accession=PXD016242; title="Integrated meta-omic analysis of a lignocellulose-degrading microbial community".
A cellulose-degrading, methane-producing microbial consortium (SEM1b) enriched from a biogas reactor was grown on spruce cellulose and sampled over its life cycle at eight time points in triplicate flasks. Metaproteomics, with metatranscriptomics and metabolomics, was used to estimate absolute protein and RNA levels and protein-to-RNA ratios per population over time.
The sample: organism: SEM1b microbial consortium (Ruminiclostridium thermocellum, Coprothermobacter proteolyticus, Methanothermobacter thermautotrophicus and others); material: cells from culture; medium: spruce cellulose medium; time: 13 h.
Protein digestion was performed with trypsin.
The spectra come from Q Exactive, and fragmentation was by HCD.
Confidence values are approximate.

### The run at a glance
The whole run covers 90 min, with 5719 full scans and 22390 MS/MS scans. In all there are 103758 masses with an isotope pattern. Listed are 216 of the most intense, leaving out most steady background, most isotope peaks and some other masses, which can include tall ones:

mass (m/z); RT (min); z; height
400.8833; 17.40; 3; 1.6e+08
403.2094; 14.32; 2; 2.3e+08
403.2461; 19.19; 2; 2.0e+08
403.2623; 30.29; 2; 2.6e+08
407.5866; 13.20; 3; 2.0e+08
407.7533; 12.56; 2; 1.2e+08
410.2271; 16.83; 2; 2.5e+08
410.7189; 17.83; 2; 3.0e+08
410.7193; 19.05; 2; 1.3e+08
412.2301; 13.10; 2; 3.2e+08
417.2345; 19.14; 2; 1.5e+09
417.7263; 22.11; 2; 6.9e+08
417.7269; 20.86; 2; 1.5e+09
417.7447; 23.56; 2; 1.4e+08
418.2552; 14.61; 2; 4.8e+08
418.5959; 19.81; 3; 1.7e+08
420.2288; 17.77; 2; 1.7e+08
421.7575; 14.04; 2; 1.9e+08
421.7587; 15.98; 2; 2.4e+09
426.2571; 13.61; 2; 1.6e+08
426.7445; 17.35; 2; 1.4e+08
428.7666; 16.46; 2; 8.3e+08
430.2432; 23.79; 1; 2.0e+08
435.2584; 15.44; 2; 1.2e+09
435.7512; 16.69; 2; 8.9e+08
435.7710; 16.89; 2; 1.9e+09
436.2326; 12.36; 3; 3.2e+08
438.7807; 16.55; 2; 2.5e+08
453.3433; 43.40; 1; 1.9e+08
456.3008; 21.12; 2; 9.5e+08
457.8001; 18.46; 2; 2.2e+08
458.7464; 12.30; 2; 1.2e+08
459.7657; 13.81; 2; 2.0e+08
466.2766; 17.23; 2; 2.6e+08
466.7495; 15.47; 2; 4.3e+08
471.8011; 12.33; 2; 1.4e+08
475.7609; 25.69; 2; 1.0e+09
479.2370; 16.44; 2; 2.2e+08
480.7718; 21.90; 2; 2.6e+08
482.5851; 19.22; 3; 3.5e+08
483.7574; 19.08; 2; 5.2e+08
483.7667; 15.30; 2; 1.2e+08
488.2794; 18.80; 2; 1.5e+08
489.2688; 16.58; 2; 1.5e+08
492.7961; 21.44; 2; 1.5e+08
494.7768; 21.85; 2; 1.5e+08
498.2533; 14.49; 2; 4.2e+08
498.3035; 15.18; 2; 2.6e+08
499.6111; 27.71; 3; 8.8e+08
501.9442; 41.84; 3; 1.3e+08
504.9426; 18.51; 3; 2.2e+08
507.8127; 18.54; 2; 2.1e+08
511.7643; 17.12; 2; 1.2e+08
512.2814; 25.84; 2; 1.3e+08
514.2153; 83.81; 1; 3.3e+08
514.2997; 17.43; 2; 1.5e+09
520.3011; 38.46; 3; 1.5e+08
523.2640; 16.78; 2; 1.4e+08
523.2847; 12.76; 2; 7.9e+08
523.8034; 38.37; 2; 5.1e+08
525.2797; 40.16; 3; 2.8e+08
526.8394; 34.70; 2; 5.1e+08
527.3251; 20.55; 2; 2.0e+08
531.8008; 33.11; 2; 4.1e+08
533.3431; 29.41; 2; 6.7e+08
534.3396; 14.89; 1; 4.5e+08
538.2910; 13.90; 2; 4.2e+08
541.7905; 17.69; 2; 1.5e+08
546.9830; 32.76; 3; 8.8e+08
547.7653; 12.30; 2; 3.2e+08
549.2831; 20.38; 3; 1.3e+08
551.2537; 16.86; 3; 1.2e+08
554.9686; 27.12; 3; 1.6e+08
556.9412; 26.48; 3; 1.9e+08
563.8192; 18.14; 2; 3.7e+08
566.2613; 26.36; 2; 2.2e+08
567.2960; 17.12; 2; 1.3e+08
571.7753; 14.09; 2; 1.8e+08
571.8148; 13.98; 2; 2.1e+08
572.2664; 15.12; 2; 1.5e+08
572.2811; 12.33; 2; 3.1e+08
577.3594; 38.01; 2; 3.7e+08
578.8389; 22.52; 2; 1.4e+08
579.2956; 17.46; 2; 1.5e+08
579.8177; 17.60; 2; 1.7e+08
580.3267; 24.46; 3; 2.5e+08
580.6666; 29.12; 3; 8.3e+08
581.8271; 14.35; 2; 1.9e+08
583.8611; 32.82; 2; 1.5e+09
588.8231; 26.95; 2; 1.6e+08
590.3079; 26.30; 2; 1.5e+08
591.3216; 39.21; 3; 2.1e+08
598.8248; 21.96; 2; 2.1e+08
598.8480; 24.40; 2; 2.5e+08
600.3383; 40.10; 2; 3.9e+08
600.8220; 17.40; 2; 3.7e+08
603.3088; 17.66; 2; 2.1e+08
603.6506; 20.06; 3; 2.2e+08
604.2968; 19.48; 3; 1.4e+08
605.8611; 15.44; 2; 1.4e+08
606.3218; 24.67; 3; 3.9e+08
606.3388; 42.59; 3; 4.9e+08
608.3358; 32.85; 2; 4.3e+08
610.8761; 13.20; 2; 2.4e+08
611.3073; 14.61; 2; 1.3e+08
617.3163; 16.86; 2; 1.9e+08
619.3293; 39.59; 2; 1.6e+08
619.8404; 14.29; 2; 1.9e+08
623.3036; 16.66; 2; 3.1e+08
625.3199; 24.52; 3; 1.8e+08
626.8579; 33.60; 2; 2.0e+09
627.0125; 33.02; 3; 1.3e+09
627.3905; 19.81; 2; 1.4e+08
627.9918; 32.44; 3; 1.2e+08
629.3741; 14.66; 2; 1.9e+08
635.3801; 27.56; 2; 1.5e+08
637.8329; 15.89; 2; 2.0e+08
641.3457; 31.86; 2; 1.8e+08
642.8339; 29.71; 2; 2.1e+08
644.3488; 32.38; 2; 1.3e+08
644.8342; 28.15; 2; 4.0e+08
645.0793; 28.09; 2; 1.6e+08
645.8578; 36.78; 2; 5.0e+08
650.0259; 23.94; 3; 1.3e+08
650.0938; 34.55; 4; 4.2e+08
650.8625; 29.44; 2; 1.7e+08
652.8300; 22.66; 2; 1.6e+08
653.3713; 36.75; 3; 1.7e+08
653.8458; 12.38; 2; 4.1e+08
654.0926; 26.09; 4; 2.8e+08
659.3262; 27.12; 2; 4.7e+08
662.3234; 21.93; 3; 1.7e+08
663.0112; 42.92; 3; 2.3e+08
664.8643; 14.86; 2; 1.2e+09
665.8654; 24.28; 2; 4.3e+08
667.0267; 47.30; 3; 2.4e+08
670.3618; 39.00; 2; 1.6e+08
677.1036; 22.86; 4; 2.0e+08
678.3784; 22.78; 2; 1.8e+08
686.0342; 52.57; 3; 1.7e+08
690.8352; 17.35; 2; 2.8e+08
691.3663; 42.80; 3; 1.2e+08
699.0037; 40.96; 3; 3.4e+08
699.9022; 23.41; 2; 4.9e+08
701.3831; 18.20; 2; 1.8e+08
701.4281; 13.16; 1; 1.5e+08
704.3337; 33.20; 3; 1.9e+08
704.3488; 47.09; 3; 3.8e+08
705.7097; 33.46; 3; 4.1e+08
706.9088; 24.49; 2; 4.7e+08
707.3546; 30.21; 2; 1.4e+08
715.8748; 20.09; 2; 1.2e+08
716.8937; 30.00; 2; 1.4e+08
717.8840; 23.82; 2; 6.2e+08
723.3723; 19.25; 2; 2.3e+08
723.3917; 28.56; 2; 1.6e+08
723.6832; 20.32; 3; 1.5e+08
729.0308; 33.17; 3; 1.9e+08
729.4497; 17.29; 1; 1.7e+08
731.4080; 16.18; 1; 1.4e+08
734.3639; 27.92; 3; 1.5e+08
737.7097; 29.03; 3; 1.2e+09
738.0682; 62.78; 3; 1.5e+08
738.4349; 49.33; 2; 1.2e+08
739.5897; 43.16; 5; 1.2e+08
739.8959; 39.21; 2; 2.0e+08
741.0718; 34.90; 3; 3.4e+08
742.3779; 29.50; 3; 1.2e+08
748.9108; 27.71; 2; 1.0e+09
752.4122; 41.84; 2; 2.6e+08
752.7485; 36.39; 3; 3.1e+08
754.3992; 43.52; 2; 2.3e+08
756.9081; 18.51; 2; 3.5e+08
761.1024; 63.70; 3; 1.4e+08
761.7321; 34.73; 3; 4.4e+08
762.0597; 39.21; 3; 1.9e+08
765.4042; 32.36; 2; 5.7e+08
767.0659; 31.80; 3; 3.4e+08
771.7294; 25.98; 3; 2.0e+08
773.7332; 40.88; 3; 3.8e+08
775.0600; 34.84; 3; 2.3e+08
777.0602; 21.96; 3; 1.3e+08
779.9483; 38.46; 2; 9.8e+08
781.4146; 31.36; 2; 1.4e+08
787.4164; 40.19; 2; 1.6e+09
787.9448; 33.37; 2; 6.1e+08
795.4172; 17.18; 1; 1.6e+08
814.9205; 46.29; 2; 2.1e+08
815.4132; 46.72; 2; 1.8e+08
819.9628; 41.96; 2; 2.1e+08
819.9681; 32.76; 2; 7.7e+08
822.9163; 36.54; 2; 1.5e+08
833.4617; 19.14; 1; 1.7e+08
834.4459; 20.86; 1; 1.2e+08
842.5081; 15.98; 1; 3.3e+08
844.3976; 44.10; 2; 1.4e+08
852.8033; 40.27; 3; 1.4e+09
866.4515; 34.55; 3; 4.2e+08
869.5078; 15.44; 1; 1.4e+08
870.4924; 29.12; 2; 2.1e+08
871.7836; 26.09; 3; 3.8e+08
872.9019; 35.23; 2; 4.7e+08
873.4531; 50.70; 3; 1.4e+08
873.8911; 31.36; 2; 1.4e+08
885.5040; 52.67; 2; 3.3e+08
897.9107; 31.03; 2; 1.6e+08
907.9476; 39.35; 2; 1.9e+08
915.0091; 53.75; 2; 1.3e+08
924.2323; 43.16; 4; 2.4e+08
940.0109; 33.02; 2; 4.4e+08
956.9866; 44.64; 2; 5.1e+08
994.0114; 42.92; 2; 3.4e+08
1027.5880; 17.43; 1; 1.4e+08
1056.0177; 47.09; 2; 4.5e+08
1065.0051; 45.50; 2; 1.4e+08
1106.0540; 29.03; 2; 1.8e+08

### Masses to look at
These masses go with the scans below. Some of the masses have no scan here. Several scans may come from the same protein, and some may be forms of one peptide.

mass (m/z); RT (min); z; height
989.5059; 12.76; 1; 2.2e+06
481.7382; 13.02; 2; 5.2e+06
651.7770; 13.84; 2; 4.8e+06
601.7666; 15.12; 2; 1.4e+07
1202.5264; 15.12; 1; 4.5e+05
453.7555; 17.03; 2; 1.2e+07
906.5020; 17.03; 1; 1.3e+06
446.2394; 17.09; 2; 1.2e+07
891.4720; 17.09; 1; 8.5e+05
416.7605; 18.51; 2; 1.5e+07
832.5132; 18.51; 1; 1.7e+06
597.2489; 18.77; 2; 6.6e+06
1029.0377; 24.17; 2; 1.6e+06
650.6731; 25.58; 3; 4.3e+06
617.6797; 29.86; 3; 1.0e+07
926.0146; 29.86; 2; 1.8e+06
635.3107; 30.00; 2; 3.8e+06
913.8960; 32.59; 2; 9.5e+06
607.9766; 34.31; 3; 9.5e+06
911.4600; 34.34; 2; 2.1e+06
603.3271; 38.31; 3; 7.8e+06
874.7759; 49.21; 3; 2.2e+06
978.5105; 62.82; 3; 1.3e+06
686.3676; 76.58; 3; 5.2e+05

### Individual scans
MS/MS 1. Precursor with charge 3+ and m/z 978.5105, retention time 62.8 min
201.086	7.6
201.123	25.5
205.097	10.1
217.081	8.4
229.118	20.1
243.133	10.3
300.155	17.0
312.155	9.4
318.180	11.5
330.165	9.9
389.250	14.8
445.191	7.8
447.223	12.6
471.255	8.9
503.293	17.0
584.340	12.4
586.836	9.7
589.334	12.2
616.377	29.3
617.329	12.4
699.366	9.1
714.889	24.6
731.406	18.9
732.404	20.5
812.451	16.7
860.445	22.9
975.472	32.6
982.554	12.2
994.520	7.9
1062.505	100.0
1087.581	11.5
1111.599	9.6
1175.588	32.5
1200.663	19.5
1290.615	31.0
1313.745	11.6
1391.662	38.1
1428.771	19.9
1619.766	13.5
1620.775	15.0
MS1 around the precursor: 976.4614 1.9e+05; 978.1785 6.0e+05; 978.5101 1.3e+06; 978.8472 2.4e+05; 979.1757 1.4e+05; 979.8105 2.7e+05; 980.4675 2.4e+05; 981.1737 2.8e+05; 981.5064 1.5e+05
Sequence: none found

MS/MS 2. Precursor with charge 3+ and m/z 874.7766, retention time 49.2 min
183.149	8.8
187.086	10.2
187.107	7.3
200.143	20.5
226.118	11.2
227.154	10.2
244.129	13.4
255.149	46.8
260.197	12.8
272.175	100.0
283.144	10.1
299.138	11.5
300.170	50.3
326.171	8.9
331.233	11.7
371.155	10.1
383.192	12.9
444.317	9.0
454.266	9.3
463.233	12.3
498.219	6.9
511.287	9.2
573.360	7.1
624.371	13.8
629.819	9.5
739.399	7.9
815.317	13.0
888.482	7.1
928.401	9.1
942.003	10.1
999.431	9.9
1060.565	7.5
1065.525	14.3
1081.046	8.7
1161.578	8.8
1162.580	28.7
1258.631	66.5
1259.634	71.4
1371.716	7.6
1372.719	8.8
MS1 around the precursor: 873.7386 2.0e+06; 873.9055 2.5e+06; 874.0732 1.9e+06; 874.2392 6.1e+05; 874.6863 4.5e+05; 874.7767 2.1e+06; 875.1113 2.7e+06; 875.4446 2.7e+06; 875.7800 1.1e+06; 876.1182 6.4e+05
Sequence: WLYYDGPIDKIPSGEWEEIALK 0.90
Protein: D-alanine--D-alanine ligase (ddl, A3DGS7, Acetivibrio thermocellus)
Assigned peaks:
244.129: DK internal
260.197: y2
272.175: a2
300.170: b2
326.171: PID internal
331.233: y3
371.155: PSGE internal
383.192: DGPI internal
444.317: y4
454.266: PIDK internal
463.233: b3
573.360: y5
629.819: y11++
888.482: y7
1161.578: y10
1258.631: y11
1259.634: y11 isotope
1371.716: y12
1372.719: y12 isotope

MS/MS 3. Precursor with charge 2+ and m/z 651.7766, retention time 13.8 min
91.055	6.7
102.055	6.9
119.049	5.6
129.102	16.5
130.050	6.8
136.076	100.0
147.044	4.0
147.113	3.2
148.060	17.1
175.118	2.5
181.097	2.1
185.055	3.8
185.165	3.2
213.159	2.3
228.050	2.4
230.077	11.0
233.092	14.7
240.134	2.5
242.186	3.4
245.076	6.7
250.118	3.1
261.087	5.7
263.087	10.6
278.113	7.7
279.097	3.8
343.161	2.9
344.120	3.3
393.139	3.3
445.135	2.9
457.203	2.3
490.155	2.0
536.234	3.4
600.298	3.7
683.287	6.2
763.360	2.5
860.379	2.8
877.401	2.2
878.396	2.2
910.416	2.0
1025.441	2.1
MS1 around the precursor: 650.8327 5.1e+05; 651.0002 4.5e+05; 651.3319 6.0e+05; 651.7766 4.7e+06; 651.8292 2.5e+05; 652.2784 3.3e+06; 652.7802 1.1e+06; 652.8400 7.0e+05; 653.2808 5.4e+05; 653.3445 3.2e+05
Sequence: YNDNLKEYDE 0.99
Protein: D-alanine--D-alanine ligase (ddl, A3DGS7, Acetivibrio thermocellus)
Assigned peaks:
102.055: imm E
130.050: y1-H2O
136.076: imm Y
148.060: y1
230.077: ND internal
242.186: LK internal
245.076: y2-H2O
250.118: a2
261.087: b2-NH3
263.087: y2
278.113: b2
279.097: YD internal
343.161: DNL internal
344.120: NDN internal
393.139: b3
457.203: NDNL internal
490.155: b4-NH3
536.234: KEYD internal
683.287: y5
860.379: b7-NH3
877.401: b7
910.416: y7
1025.441: y8

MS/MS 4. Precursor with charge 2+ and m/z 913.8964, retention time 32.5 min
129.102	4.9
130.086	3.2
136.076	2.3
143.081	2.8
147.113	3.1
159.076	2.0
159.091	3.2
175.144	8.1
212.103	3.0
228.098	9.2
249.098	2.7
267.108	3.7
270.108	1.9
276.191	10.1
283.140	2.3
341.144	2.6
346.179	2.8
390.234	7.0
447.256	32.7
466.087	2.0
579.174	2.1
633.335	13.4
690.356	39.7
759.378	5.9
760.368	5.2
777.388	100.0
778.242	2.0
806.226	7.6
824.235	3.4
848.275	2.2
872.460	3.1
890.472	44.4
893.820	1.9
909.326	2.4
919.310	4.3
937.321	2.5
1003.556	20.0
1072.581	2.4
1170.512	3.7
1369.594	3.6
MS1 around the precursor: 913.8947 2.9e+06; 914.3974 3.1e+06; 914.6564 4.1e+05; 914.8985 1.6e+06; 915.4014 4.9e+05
Sequence: not identified

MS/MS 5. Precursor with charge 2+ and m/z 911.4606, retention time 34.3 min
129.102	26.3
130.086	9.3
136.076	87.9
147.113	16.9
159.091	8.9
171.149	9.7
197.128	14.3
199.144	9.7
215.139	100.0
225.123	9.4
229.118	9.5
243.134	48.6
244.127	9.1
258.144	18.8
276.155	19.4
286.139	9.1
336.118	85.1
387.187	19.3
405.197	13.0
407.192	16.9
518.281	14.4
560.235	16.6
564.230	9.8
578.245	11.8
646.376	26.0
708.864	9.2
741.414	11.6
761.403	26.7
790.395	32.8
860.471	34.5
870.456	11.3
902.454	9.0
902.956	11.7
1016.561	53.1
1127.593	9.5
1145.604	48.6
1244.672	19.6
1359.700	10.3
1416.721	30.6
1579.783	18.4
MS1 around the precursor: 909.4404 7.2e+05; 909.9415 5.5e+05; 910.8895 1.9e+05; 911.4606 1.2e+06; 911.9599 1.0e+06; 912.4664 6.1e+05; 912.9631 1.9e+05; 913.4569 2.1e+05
Sequence: EIYGDVEGVVDKIEEK 0.99
Protein: D-alanine--D-alanine ligase (ddl, A3DGS7, Acetivibrio thermocellus)
Assigned peaks:
129.102: y1-H2O
130.086: y1-NH3
136.076: imm Y
147.113: y1
171.149: VV-CO internal
199.144: VV internal
215.139: a2
225.123: b2-H2O
229.118: VE internal
243.134: b2
244.127: DK internal
258.144: y2-H2O
276.155: y2
286.139: VEG internal
336.118: YGD internal
387.187: y3-H2O
405.197: y3
518.281: y4
560.235: b5-H2O
578.245: b5
646.376: y5
708.864: y13++
761.403: y6
790.395: y14++
860.471: y7
902.454: parent-H2O++
902.956: parent-H2O++ isotope
1016.561: y9
1127.593: y10-H2O
1145.604: y10
1244.672: y11
1359.700: y12
1416.721: y13
1579.783: y14

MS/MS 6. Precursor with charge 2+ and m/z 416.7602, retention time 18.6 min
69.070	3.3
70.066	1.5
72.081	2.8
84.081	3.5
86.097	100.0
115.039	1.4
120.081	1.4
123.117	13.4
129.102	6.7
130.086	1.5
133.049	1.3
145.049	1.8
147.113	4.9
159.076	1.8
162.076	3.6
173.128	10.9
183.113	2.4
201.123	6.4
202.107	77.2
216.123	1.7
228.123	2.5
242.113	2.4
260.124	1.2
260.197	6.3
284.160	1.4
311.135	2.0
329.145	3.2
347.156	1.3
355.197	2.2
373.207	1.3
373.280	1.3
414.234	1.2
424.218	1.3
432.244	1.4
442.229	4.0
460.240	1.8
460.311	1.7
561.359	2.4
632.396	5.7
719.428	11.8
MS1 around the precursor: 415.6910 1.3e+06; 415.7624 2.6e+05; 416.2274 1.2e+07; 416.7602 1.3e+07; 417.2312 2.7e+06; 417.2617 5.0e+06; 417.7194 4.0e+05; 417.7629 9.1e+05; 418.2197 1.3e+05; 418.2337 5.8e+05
Sequence: ISATSILK 0.99
Protein: D-alanine--D-alanine ligase (ddl, A3DGS7, Acetivibrio thermocellus)
Assigned peaks:
84.081: imm K-NH3
86.097: imm L/I
129.102: y1-H2O
130.086: y1-NH3
147.113: y1
159.076: SA internal
173.128: a2
183.113: b2-H2O
201.123: b2
242.113: SAT-H2O internal
260.124: SAT internal
260.197: y2
347.156: SATS internal
355.197: b4-H2O
373.207: b4
373.280: y3
432.244: a5
442.229: b5-H2O
460.240: b5
460.311: y4
561.359: y5
632.396: y6
719.428: y7

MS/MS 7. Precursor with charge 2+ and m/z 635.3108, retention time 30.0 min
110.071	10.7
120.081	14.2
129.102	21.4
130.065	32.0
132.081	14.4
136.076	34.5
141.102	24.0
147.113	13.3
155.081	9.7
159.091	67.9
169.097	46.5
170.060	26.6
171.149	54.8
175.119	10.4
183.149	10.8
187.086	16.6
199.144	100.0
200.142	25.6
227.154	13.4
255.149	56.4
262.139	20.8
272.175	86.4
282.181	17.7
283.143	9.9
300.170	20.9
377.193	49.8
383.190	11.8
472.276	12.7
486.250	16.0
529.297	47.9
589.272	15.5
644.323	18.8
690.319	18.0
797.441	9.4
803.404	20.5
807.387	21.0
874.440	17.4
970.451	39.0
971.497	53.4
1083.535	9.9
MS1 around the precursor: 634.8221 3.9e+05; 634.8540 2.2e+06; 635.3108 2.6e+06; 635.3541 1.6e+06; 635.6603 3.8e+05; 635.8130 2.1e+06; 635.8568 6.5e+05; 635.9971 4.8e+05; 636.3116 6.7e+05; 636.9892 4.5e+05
Sequence: WLYYDGPIDK 0.99
Protein: D-alanine--D-alanine ligase (ddl, A3DGS7, Acetivibrio thermocellus)
Assigned peaks:
129.102: y1-H2O
136.076: imm Y
147.113: y1
159.091: imm W
262.139: y2
272.175: a2
300.170: b2
383.190: DGPI internal
472.276: y4
529.297: y5
644.323: y6
807.387: y7
970.451: y8
1083.535: y9

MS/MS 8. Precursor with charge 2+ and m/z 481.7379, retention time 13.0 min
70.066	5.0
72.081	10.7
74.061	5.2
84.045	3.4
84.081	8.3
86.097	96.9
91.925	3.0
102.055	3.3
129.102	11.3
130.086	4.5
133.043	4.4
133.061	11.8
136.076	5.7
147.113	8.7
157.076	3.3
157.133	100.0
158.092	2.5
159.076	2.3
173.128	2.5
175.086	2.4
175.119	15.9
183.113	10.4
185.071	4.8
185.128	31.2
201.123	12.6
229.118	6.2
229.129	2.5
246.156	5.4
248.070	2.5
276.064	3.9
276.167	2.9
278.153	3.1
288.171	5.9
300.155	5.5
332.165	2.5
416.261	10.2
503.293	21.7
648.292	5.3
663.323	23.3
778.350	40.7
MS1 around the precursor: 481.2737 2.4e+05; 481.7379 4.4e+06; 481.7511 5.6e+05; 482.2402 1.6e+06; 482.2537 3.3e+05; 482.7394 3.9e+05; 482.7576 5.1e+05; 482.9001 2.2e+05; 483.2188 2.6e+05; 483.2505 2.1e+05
Sequence: ALDC[+57.0215]SGLAR 0.99
Protein: D-alanine--D-alanine ligase (ddl, A3DGS7, Acetivibrio thermocellus)
Assigned peaks:
86.097: imm L/I
133.043: imm C(cam)
157.133: a2
158.092: y1-NH3
175.119: y1
185.128: b2
201.123: LD-CO internal
229.118: LD internal
229.129: y2-NH3
246.156: y2
248.070: C[+57.0215]S internal
276.064: DC[+57.0215] internal
300.155: b3
332.165: y6++
416.261: y4
503.293: y5
663.323: y6
778.350: y7

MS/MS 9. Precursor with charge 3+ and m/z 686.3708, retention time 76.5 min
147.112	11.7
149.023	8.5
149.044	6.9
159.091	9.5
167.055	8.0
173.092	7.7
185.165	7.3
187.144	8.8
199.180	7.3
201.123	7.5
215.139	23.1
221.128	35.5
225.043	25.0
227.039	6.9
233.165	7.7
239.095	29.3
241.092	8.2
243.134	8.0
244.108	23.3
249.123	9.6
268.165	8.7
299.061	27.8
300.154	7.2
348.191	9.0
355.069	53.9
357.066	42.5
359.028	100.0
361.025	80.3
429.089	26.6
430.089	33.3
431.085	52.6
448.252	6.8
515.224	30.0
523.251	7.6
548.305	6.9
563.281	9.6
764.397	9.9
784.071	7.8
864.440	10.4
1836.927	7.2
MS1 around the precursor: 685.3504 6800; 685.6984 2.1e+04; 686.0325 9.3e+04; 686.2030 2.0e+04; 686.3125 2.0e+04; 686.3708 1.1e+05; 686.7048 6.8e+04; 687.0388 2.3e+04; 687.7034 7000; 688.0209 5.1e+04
Sequence: not identified

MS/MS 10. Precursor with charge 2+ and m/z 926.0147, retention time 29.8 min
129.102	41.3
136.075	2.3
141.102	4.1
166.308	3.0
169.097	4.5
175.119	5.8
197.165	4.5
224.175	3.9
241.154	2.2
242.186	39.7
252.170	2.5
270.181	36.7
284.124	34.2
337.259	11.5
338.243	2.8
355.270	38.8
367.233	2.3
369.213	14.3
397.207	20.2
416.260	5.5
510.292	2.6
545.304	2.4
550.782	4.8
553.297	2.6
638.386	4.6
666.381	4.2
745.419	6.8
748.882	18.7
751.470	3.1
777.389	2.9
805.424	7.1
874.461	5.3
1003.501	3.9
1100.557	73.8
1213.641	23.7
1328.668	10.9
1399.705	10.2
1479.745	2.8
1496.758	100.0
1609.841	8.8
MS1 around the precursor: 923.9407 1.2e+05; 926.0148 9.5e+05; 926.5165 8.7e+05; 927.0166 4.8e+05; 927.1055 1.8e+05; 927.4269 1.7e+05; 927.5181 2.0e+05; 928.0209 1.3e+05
Sequence: IKIPADLPEETVEQIR 0.99
Protein: D-alanine--D-alanine ligase (ddl, A3DGS7, Acetivibrio thermocellus)
Assigned peaks:
141.102: PA-CO internal
169.097: PA internal
175.119: y1
224.175: b2-H2O
242.186: b2
284.124: PAD internal
337.259: b3-H2O
338.243: b3-NH3
355.270: b3
397.207: IPAD internal
416.260: y3
545.304: y4
550.782: y9++
638.386: b6
745.419: y6
748.882: y13++
751.470: b7
805.424: y14++
874.461: y7
1003.501: y8
1100.557: y9
1213.641: y10
1328.668: y11
1399.705: y12
1496.758: y13
1609.841: y14

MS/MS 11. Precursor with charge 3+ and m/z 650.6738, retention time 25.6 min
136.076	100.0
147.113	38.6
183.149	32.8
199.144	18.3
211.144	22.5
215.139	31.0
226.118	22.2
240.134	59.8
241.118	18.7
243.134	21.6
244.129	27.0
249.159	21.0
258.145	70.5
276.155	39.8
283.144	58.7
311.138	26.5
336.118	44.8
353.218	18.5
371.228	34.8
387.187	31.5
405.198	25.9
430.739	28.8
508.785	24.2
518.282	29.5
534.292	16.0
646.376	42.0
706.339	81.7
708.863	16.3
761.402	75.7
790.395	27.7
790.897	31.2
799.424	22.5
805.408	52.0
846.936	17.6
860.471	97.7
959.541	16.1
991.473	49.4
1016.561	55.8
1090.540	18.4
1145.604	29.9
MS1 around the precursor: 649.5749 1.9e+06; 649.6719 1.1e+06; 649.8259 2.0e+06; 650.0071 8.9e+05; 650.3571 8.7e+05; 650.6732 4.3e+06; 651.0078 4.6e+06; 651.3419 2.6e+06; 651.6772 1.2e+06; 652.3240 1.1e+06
Relative to scan 5, the neutral mass is about 128.09 Da heavier. The peaks in common include that scan's y4, y5, y6, y7, y9, y10, y13++ and y14++. Shifted by that mass: scan 5's b2 to 371.228 (b3 here), b5 to 706.339 (b6 here).
Sequence: KEIYGDVEGVVDKIEEK 0.99
Protein: D-alanine--D-alanine ligase (ddl, A3DGS7, Acetivibrio thermocellus)
Assigned peaks:
136.076: imm Y
147.113: y1
199.144: VV internal
215.139: EI-CO internal
240.134: b2-H2O
241.118: b2-NH3
243.134: EI internal
244.129: DK internal
258.145: b2
276.155: y2
336.118: YGD internal
353.218: b3-H2O
371.228: b3
387.187: y3-H2O
405.198: y3
430.739: y7++
508.785: y9++
518.282: y4
534.292: b4
646.376: y5
706.339: b6
708.863: y13++
761.402: y6
790.395: y14++
790.897: y14++ isotope
805.408: b7
846.936: y15++
860.471: y7
959.541: y8
991.473: b9
1016.561: y9
1090.540: b10
1145.604: y10

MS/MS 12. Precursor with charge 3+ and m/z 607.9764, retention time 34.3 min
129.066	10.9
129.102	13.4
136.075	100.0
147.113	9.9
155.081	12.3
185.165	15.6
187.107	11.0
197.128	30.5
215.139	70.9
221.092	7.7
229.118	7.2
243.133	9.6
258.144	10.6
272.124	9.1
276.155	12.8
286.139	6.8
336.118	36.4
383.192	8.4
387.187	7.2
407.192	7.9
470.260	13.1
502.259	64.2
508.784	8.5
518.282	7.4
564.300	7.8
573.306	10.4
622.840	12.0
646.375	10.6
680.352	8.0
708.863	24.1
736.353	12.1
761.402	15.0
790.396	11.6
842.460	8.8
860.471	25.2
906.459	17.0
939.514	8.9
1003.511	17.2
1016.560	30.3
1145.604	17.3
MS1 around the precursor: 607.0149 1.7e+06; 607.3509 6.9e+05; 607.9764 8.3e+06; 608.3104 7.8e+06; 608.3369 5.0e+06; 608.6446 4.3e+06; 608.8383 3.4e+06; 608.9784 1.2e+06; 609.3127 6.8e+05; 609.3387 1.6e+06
Same neutral mass as scan 5, at another charge and at about the same time. Recurring here: scan 5's y4, y5, y6, y7, y9, y10, y13++ and y14++.
Sequence: EIYGDVEGVVDKIEEK 0.99
Protein: D-alanine--D-alanine ligase (ddl, A3DGS7, Acetivibrio thermocellus)
Assigned peaks:
129.102: y1-H2O
136.075: imm Y
147.113: y1
215.139: a2
221.092: YG internal
229.118: VE internal
243.133: b2
258.144: y2-H2O
272.124: GDV internal
276.155: y2
286.139: VEG internal
336.118: YGD internal
387.187: y3-H2O
508.784: y9++
518.282: y4
564.300: y10-H2O++
573.306: y10++
622.840: y11++
646.375: y5
680.352: y12++
708.863: y13++
761.402: y6
790.396: y14++
842.460: y7-H2O
860.471: y7
1016.560: y9
1145.604: y10

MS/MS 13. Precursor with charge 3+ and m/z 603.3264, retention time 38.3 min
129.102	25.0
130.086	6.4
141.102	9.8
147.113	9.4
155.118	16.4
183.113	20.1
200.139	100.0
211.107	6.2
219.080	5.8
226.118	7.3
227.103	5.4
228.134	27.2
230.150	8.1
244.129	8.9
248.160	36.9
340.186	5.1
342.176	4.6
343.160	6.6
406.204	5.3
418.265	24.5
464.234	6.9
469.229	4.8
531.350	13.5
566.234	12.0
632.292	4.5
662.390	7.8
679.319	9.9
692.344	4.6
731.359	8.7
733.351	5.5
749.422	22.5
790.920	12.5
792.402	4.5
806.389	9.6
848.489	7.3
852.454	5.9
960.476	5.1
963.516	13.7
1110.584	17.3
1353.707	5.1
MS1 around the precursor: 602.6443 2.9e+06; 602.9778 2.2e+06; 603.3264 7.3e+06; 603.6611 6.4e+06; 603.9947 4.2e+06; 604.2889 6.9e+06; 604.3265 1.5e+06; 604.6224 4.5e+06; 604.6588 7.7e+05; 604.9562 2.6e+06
Sequence: NINLDKFDVSMIGITK 0.99
Protein: D-alanine--D-alanine ligase (ddl, A3DGS7, Acetivibrio thermocellus)
Assigned peaks:
129.102: y1-H2O
130.086: y1-NH3
147.113: y1
200.139: a2
211.107: b2-NH3
219.080: SM internal
228.134: b2
230.150: y2-H2O
244.129: DK internal
248.160: y2
342.176: b3
343.160: NLD internal
418.265: y4
531.350: y5
662.390: y6
749.422: y7
790.920: y14++
848.489: y8
960.476: b8
963.516: y9
1110.584: y10
1353.707: y12
Probable co-eluting peptide: YPEIEVVAVNDITDTK (3+), giving y4 464.234, b5 632.292, y6 692.344, b6 731.359, y7 806.389

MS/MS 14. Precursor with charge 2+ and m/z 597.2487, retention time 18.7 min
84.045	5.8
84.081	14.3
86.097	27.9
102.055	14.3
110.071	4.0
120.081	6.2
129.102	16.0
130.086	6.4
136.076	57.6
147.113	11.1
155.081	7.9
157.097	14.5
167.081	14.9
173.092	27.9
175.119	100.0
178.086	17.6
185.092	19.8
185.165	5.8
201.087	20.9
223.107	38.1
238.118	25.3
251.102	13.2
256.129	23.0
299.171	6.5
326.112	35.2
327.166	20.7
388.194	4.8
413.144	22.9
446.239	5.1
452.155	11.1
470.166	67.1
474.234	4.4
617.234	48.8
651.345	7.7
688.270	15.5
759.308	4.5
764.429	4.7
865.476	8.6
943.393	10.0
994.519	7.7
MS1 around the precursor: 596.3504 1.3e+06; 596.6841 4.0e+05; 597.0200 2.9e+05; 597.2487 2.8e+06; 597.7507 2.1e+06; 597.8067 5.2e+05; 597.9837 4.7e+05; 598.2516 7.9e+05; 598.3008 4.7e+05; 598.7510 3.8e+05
Sequence: YSPSAAFGSC[+47.9847]R 0.90
Protein: Pyrophosphate--fructose 6-phosphate 1-phosphotransferase (pfp, F4LVA1, Tepidanaerobacter acetatoxydans)
Assigned peaks:
120.081: imm F
136.076: imm Y
157.097: SP-CO internal
167.081: SP-H2O internal
175.119: y1
185.092: SP internal
223.107: a2
238.118: PSA-H2O internal
251.102: b2
256.129: PSA internal
326.112: y2
327.166: PSAA internal
413.144: y3
452.155: y4-H2O
470.166: y4
474.234: PSAAF internal
617.234: y5
688.270: y6
759.308: y7
943.393: y9

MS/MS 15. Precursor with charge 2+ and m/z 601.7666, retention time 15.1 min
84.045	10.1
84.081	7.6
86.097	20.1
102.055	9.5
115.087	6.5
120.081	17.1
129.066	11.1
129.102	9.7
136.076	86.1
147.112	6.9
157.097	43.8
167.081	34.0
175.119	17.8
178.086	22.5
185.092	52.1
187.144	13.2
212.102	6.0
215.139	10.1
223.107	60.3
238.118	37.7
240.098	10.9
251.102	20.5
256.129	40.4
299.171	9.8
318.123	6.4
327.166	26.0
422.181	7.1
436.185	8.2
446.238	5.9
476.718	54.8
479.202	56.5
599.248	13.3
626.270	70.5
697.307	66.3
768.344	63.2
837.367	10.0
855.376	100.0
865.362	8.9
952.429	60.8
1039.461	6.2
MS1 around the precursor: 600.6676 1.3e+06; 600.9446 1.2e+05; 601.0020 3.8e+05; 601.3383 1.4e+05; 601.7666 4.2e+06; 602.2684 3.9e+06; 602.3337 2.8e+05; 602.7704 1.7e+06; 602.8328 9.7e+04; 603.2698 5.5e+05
Against scan 14, this peptide measures about 9.04 Da heavier. Shared peaks include scan 14's b2 and y1. Moved by the same mass: that scan's y3 to 422.181, y4 to 479.202, y5 to 626.270, y6 to 697.307, y7 to 768.344.
Sequence: YSPSAAFGSC[+57.0215]R 0.99
Protein: Pyrophosphate--fructose 6-phosphate 1-phosphotransferase (pfp, F4LVA1, Tepidanaerobacter acetatoxydans)
Assigned peaks:
120.081: imm F
136.076: imm Y
157.097: SP-CO internal
167.081: SP-H2O internal
175.119: y1
185.092: SP internal
223.107: a2
238.118: PSA-H2O internal
251.102: b2
256.129: PSA internal
318.123: y2-NH3
327.166: PSAA internal
422.181: y3
476.718: y9++
479.202: y4
626.270: y5
697.307: y6
768.344: y7
837.367: y8-H2O
855.376: y8
952.429: y9
1039.461: y10

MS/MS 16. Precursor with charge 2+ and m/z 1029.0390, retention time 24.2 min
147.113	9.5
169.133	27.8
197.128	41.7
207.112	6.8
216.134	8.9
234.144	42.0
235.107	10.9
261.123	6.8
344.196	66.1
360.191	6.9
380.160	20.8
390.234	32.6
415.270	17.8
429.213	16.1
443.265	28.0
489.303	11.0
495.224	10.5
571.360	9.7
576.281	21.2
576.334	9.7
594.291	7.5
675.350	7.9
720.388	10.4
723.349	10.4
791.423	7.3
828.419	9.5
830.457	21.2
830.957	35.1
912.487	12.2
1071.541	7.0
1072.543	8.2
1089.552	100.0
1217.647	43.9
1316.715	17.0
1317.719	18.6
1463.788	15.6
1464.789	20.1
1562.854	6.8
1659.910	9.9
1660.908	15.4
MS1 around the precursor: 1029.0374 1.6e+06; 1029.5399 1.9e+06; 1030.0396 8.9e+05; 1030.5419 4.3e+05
Sequence: FSYPVFVKPSNAGSSVGVSK 0.99
Protein: D-alanine--D-alanine ligase (ddl, A3DGS7, Acetivibrio thermocellus)
Assigned peaks:
147.113: y1
169.133: PV-CO internal
197.128: PV internal
207.112: a2
216.134: y2-H2O
234.144: y2
235.107: b2
261.123: YP internal
344.196: PVF internal
360.191: YPV internal
380.160: b3-H2O
390.234: y4
443.265: PVFV internal
489.303: y5
495.224: b4
571.360: PVFVK internal
576.281: b5-H2O
576.334: y6
594.291: b5
720.388: y8
723.349: b6-H2O
791.423: y9
830.457: y17++
830.957: y17++ isotope
1071.541: y12-H2O
1072.543: y12-H2O isotope
1089.552: y12
1217.647: y13
1316.715: y14
1317.719: y14 isotope
1463.788: y15
1464.789: y15 isotope
1562.854: y16
1659.910: y17
1660.908: y17 isotope

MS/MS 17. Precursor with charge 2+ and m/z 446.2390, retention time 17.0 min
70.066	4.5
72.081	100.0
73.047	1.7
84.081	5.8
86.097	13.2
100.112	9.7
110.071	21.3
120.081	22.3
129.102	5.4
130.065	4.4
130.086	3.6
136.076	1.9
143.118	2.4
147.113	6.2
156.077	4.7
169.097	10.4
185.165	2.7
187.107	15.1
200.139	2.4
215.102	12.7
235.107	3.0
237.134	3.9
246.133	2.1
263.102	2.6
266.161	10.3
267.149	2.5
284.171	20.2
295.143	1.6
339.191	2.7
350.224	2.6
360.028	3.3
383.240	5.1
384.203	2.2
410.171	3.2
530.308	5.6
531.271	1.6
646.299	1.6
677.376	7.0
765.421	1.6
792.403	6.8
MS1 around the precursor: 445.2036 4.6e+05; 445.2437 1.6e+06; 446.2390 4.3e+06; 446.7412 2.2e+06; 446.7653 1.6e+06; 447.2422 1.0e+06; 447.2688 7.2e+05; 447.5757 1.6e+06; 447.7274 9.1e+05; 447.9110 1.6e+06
Sequence: VDFFVHK 0.99
Protein: D-alanine--D-alanine ligase (ddl, A3DGS7, Acetivibrio thermocellus)
Assigned peaks:
72.081: imm V
84.081: imm K-NH3
110.071: imm H
120.081: imm F
129.102: y1-H2O
130.086: y1-NH3
147.113: y1
187.107: a2
215.102: b2
235.107: DF-CO internal
237.134: VH internal
263.102: DF internal
266.161: y2-H2O
267.149: FF-CO internal
284.171: y2
295.143: FF internal
339.191: y5++
383.240: y3
384.203: FVH internal
410.171: DFF internal
530.308: y4
531.271: FFVH internal
677.376: y5
792.403: y6

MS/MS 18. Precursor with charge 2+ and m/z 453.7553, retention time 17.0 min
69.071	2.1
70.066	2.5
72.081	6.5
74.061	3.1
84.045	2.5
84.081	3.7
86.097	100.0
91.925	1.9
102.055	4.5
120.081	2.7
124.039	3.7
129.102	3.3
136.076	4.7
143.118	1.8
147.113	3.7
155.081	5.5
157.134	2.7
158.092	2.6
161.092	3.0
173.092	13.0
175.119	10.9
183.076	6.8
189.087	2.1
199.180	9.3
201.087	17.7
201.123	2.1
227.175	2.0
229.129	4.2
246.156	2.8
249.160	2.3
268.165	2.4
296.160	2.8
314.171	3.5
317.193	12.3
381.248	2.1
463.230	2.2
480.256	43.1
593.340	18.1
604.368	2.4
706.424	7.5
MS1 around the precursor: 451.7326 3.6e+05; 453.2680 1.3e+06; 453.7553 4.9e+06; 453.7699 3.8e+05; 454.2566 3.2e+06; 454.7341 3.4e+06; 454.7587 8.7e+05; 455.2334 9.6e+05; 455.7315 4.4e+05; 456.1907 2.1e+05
Sequence: EALIYAAR 0.99
Protein: D-alanine--D-alanine ligase (ddl, A3DGS7, Acetivibrio thermocellus)
Assigned peaks:
84.045: imm E-H2O
86.097: imm L/I
102.055: a1
136.076: imm Y
158.092: y1-NH3
173.092: a2
175.119: y1
183.076: b2-H2O
199.180: LI-CO internal
201.087: b2
227.175: LI internal
229.129: y2-NH3
246.156: y2
296.160: b3-H2O
314.171: b3
317.193: y3
463.230: y4-NH3
480.256: y4
593.340: y5
706.424: y6

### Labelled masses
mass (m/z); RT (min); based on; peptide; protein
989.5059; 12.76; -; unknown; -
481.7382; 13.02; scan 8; ALDC[+57.0215]SGLAR; ddl
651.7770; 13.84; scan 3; YNDNLKEYDE; ddl
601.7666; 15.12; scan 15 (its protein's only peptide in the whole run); YSPSAAFGSC[+57.0215]R; pfp (rests on one peptide)
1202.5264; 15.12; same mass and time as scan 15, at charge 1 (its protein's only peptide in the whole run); YSPSAAFGSC[+57.0215]R; pfp (rests on one peptide)
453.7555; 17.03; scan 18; EALIYAAR; ddl
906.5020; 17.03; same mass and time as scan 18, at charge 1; EALIYAAR; ddl
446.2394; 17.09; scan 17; VDFFVHK; ddl
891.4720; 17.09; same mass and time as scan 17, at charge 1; VDFFVHK; ddl
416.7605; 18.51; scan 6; ISATSILK; ddl
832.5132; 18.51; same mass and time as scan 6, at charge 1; ISATSILK; ddl
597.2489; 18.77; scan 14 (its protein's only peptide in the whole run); YSPSAAFGSC[+47.9847]R; pfp (rests on one peptide)
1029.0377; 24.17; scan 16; FSYPVFVKPSNAGSSVGVSK; ddl
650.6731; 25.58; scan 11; KEIYGDVEGVVDKIEEK; ddl
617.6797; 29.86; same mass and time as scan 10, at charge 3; IKIPADLPEETVEQIR; ddl
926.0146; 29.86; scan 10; IKIPADLPEETVEQIR; ddl
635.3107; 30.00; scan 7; WLYYDGPIDK; ddl
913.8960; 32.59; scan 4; unknown; -
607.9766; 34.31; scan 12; EIYGDVEGVVDKIEEK; ddl
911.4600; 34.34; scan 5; EIYGDVEGVVDKIEEK; ddl
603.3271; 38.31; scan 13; NINLDKFDVSMIGITK; ddl
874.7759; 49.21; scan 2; WLYYDGPIDKIPSGEWEEIALK; ddl
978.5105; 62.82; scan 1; unknown; -
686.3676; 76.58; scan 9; unknown; -

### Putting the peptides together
- Scans 2, 3, 5, 6, 7, 8, 10, 11, 12, 13, 16, 17 and 18: 12 peptides of D-alanine--D-alanine ligase (ddl, A3DGS7, Acetivibrio thermocellus). These scans cover residues 23-46, 50-71, 174-210, 219-226, 280-295, 304-319 and 367-376 of its 376 residues.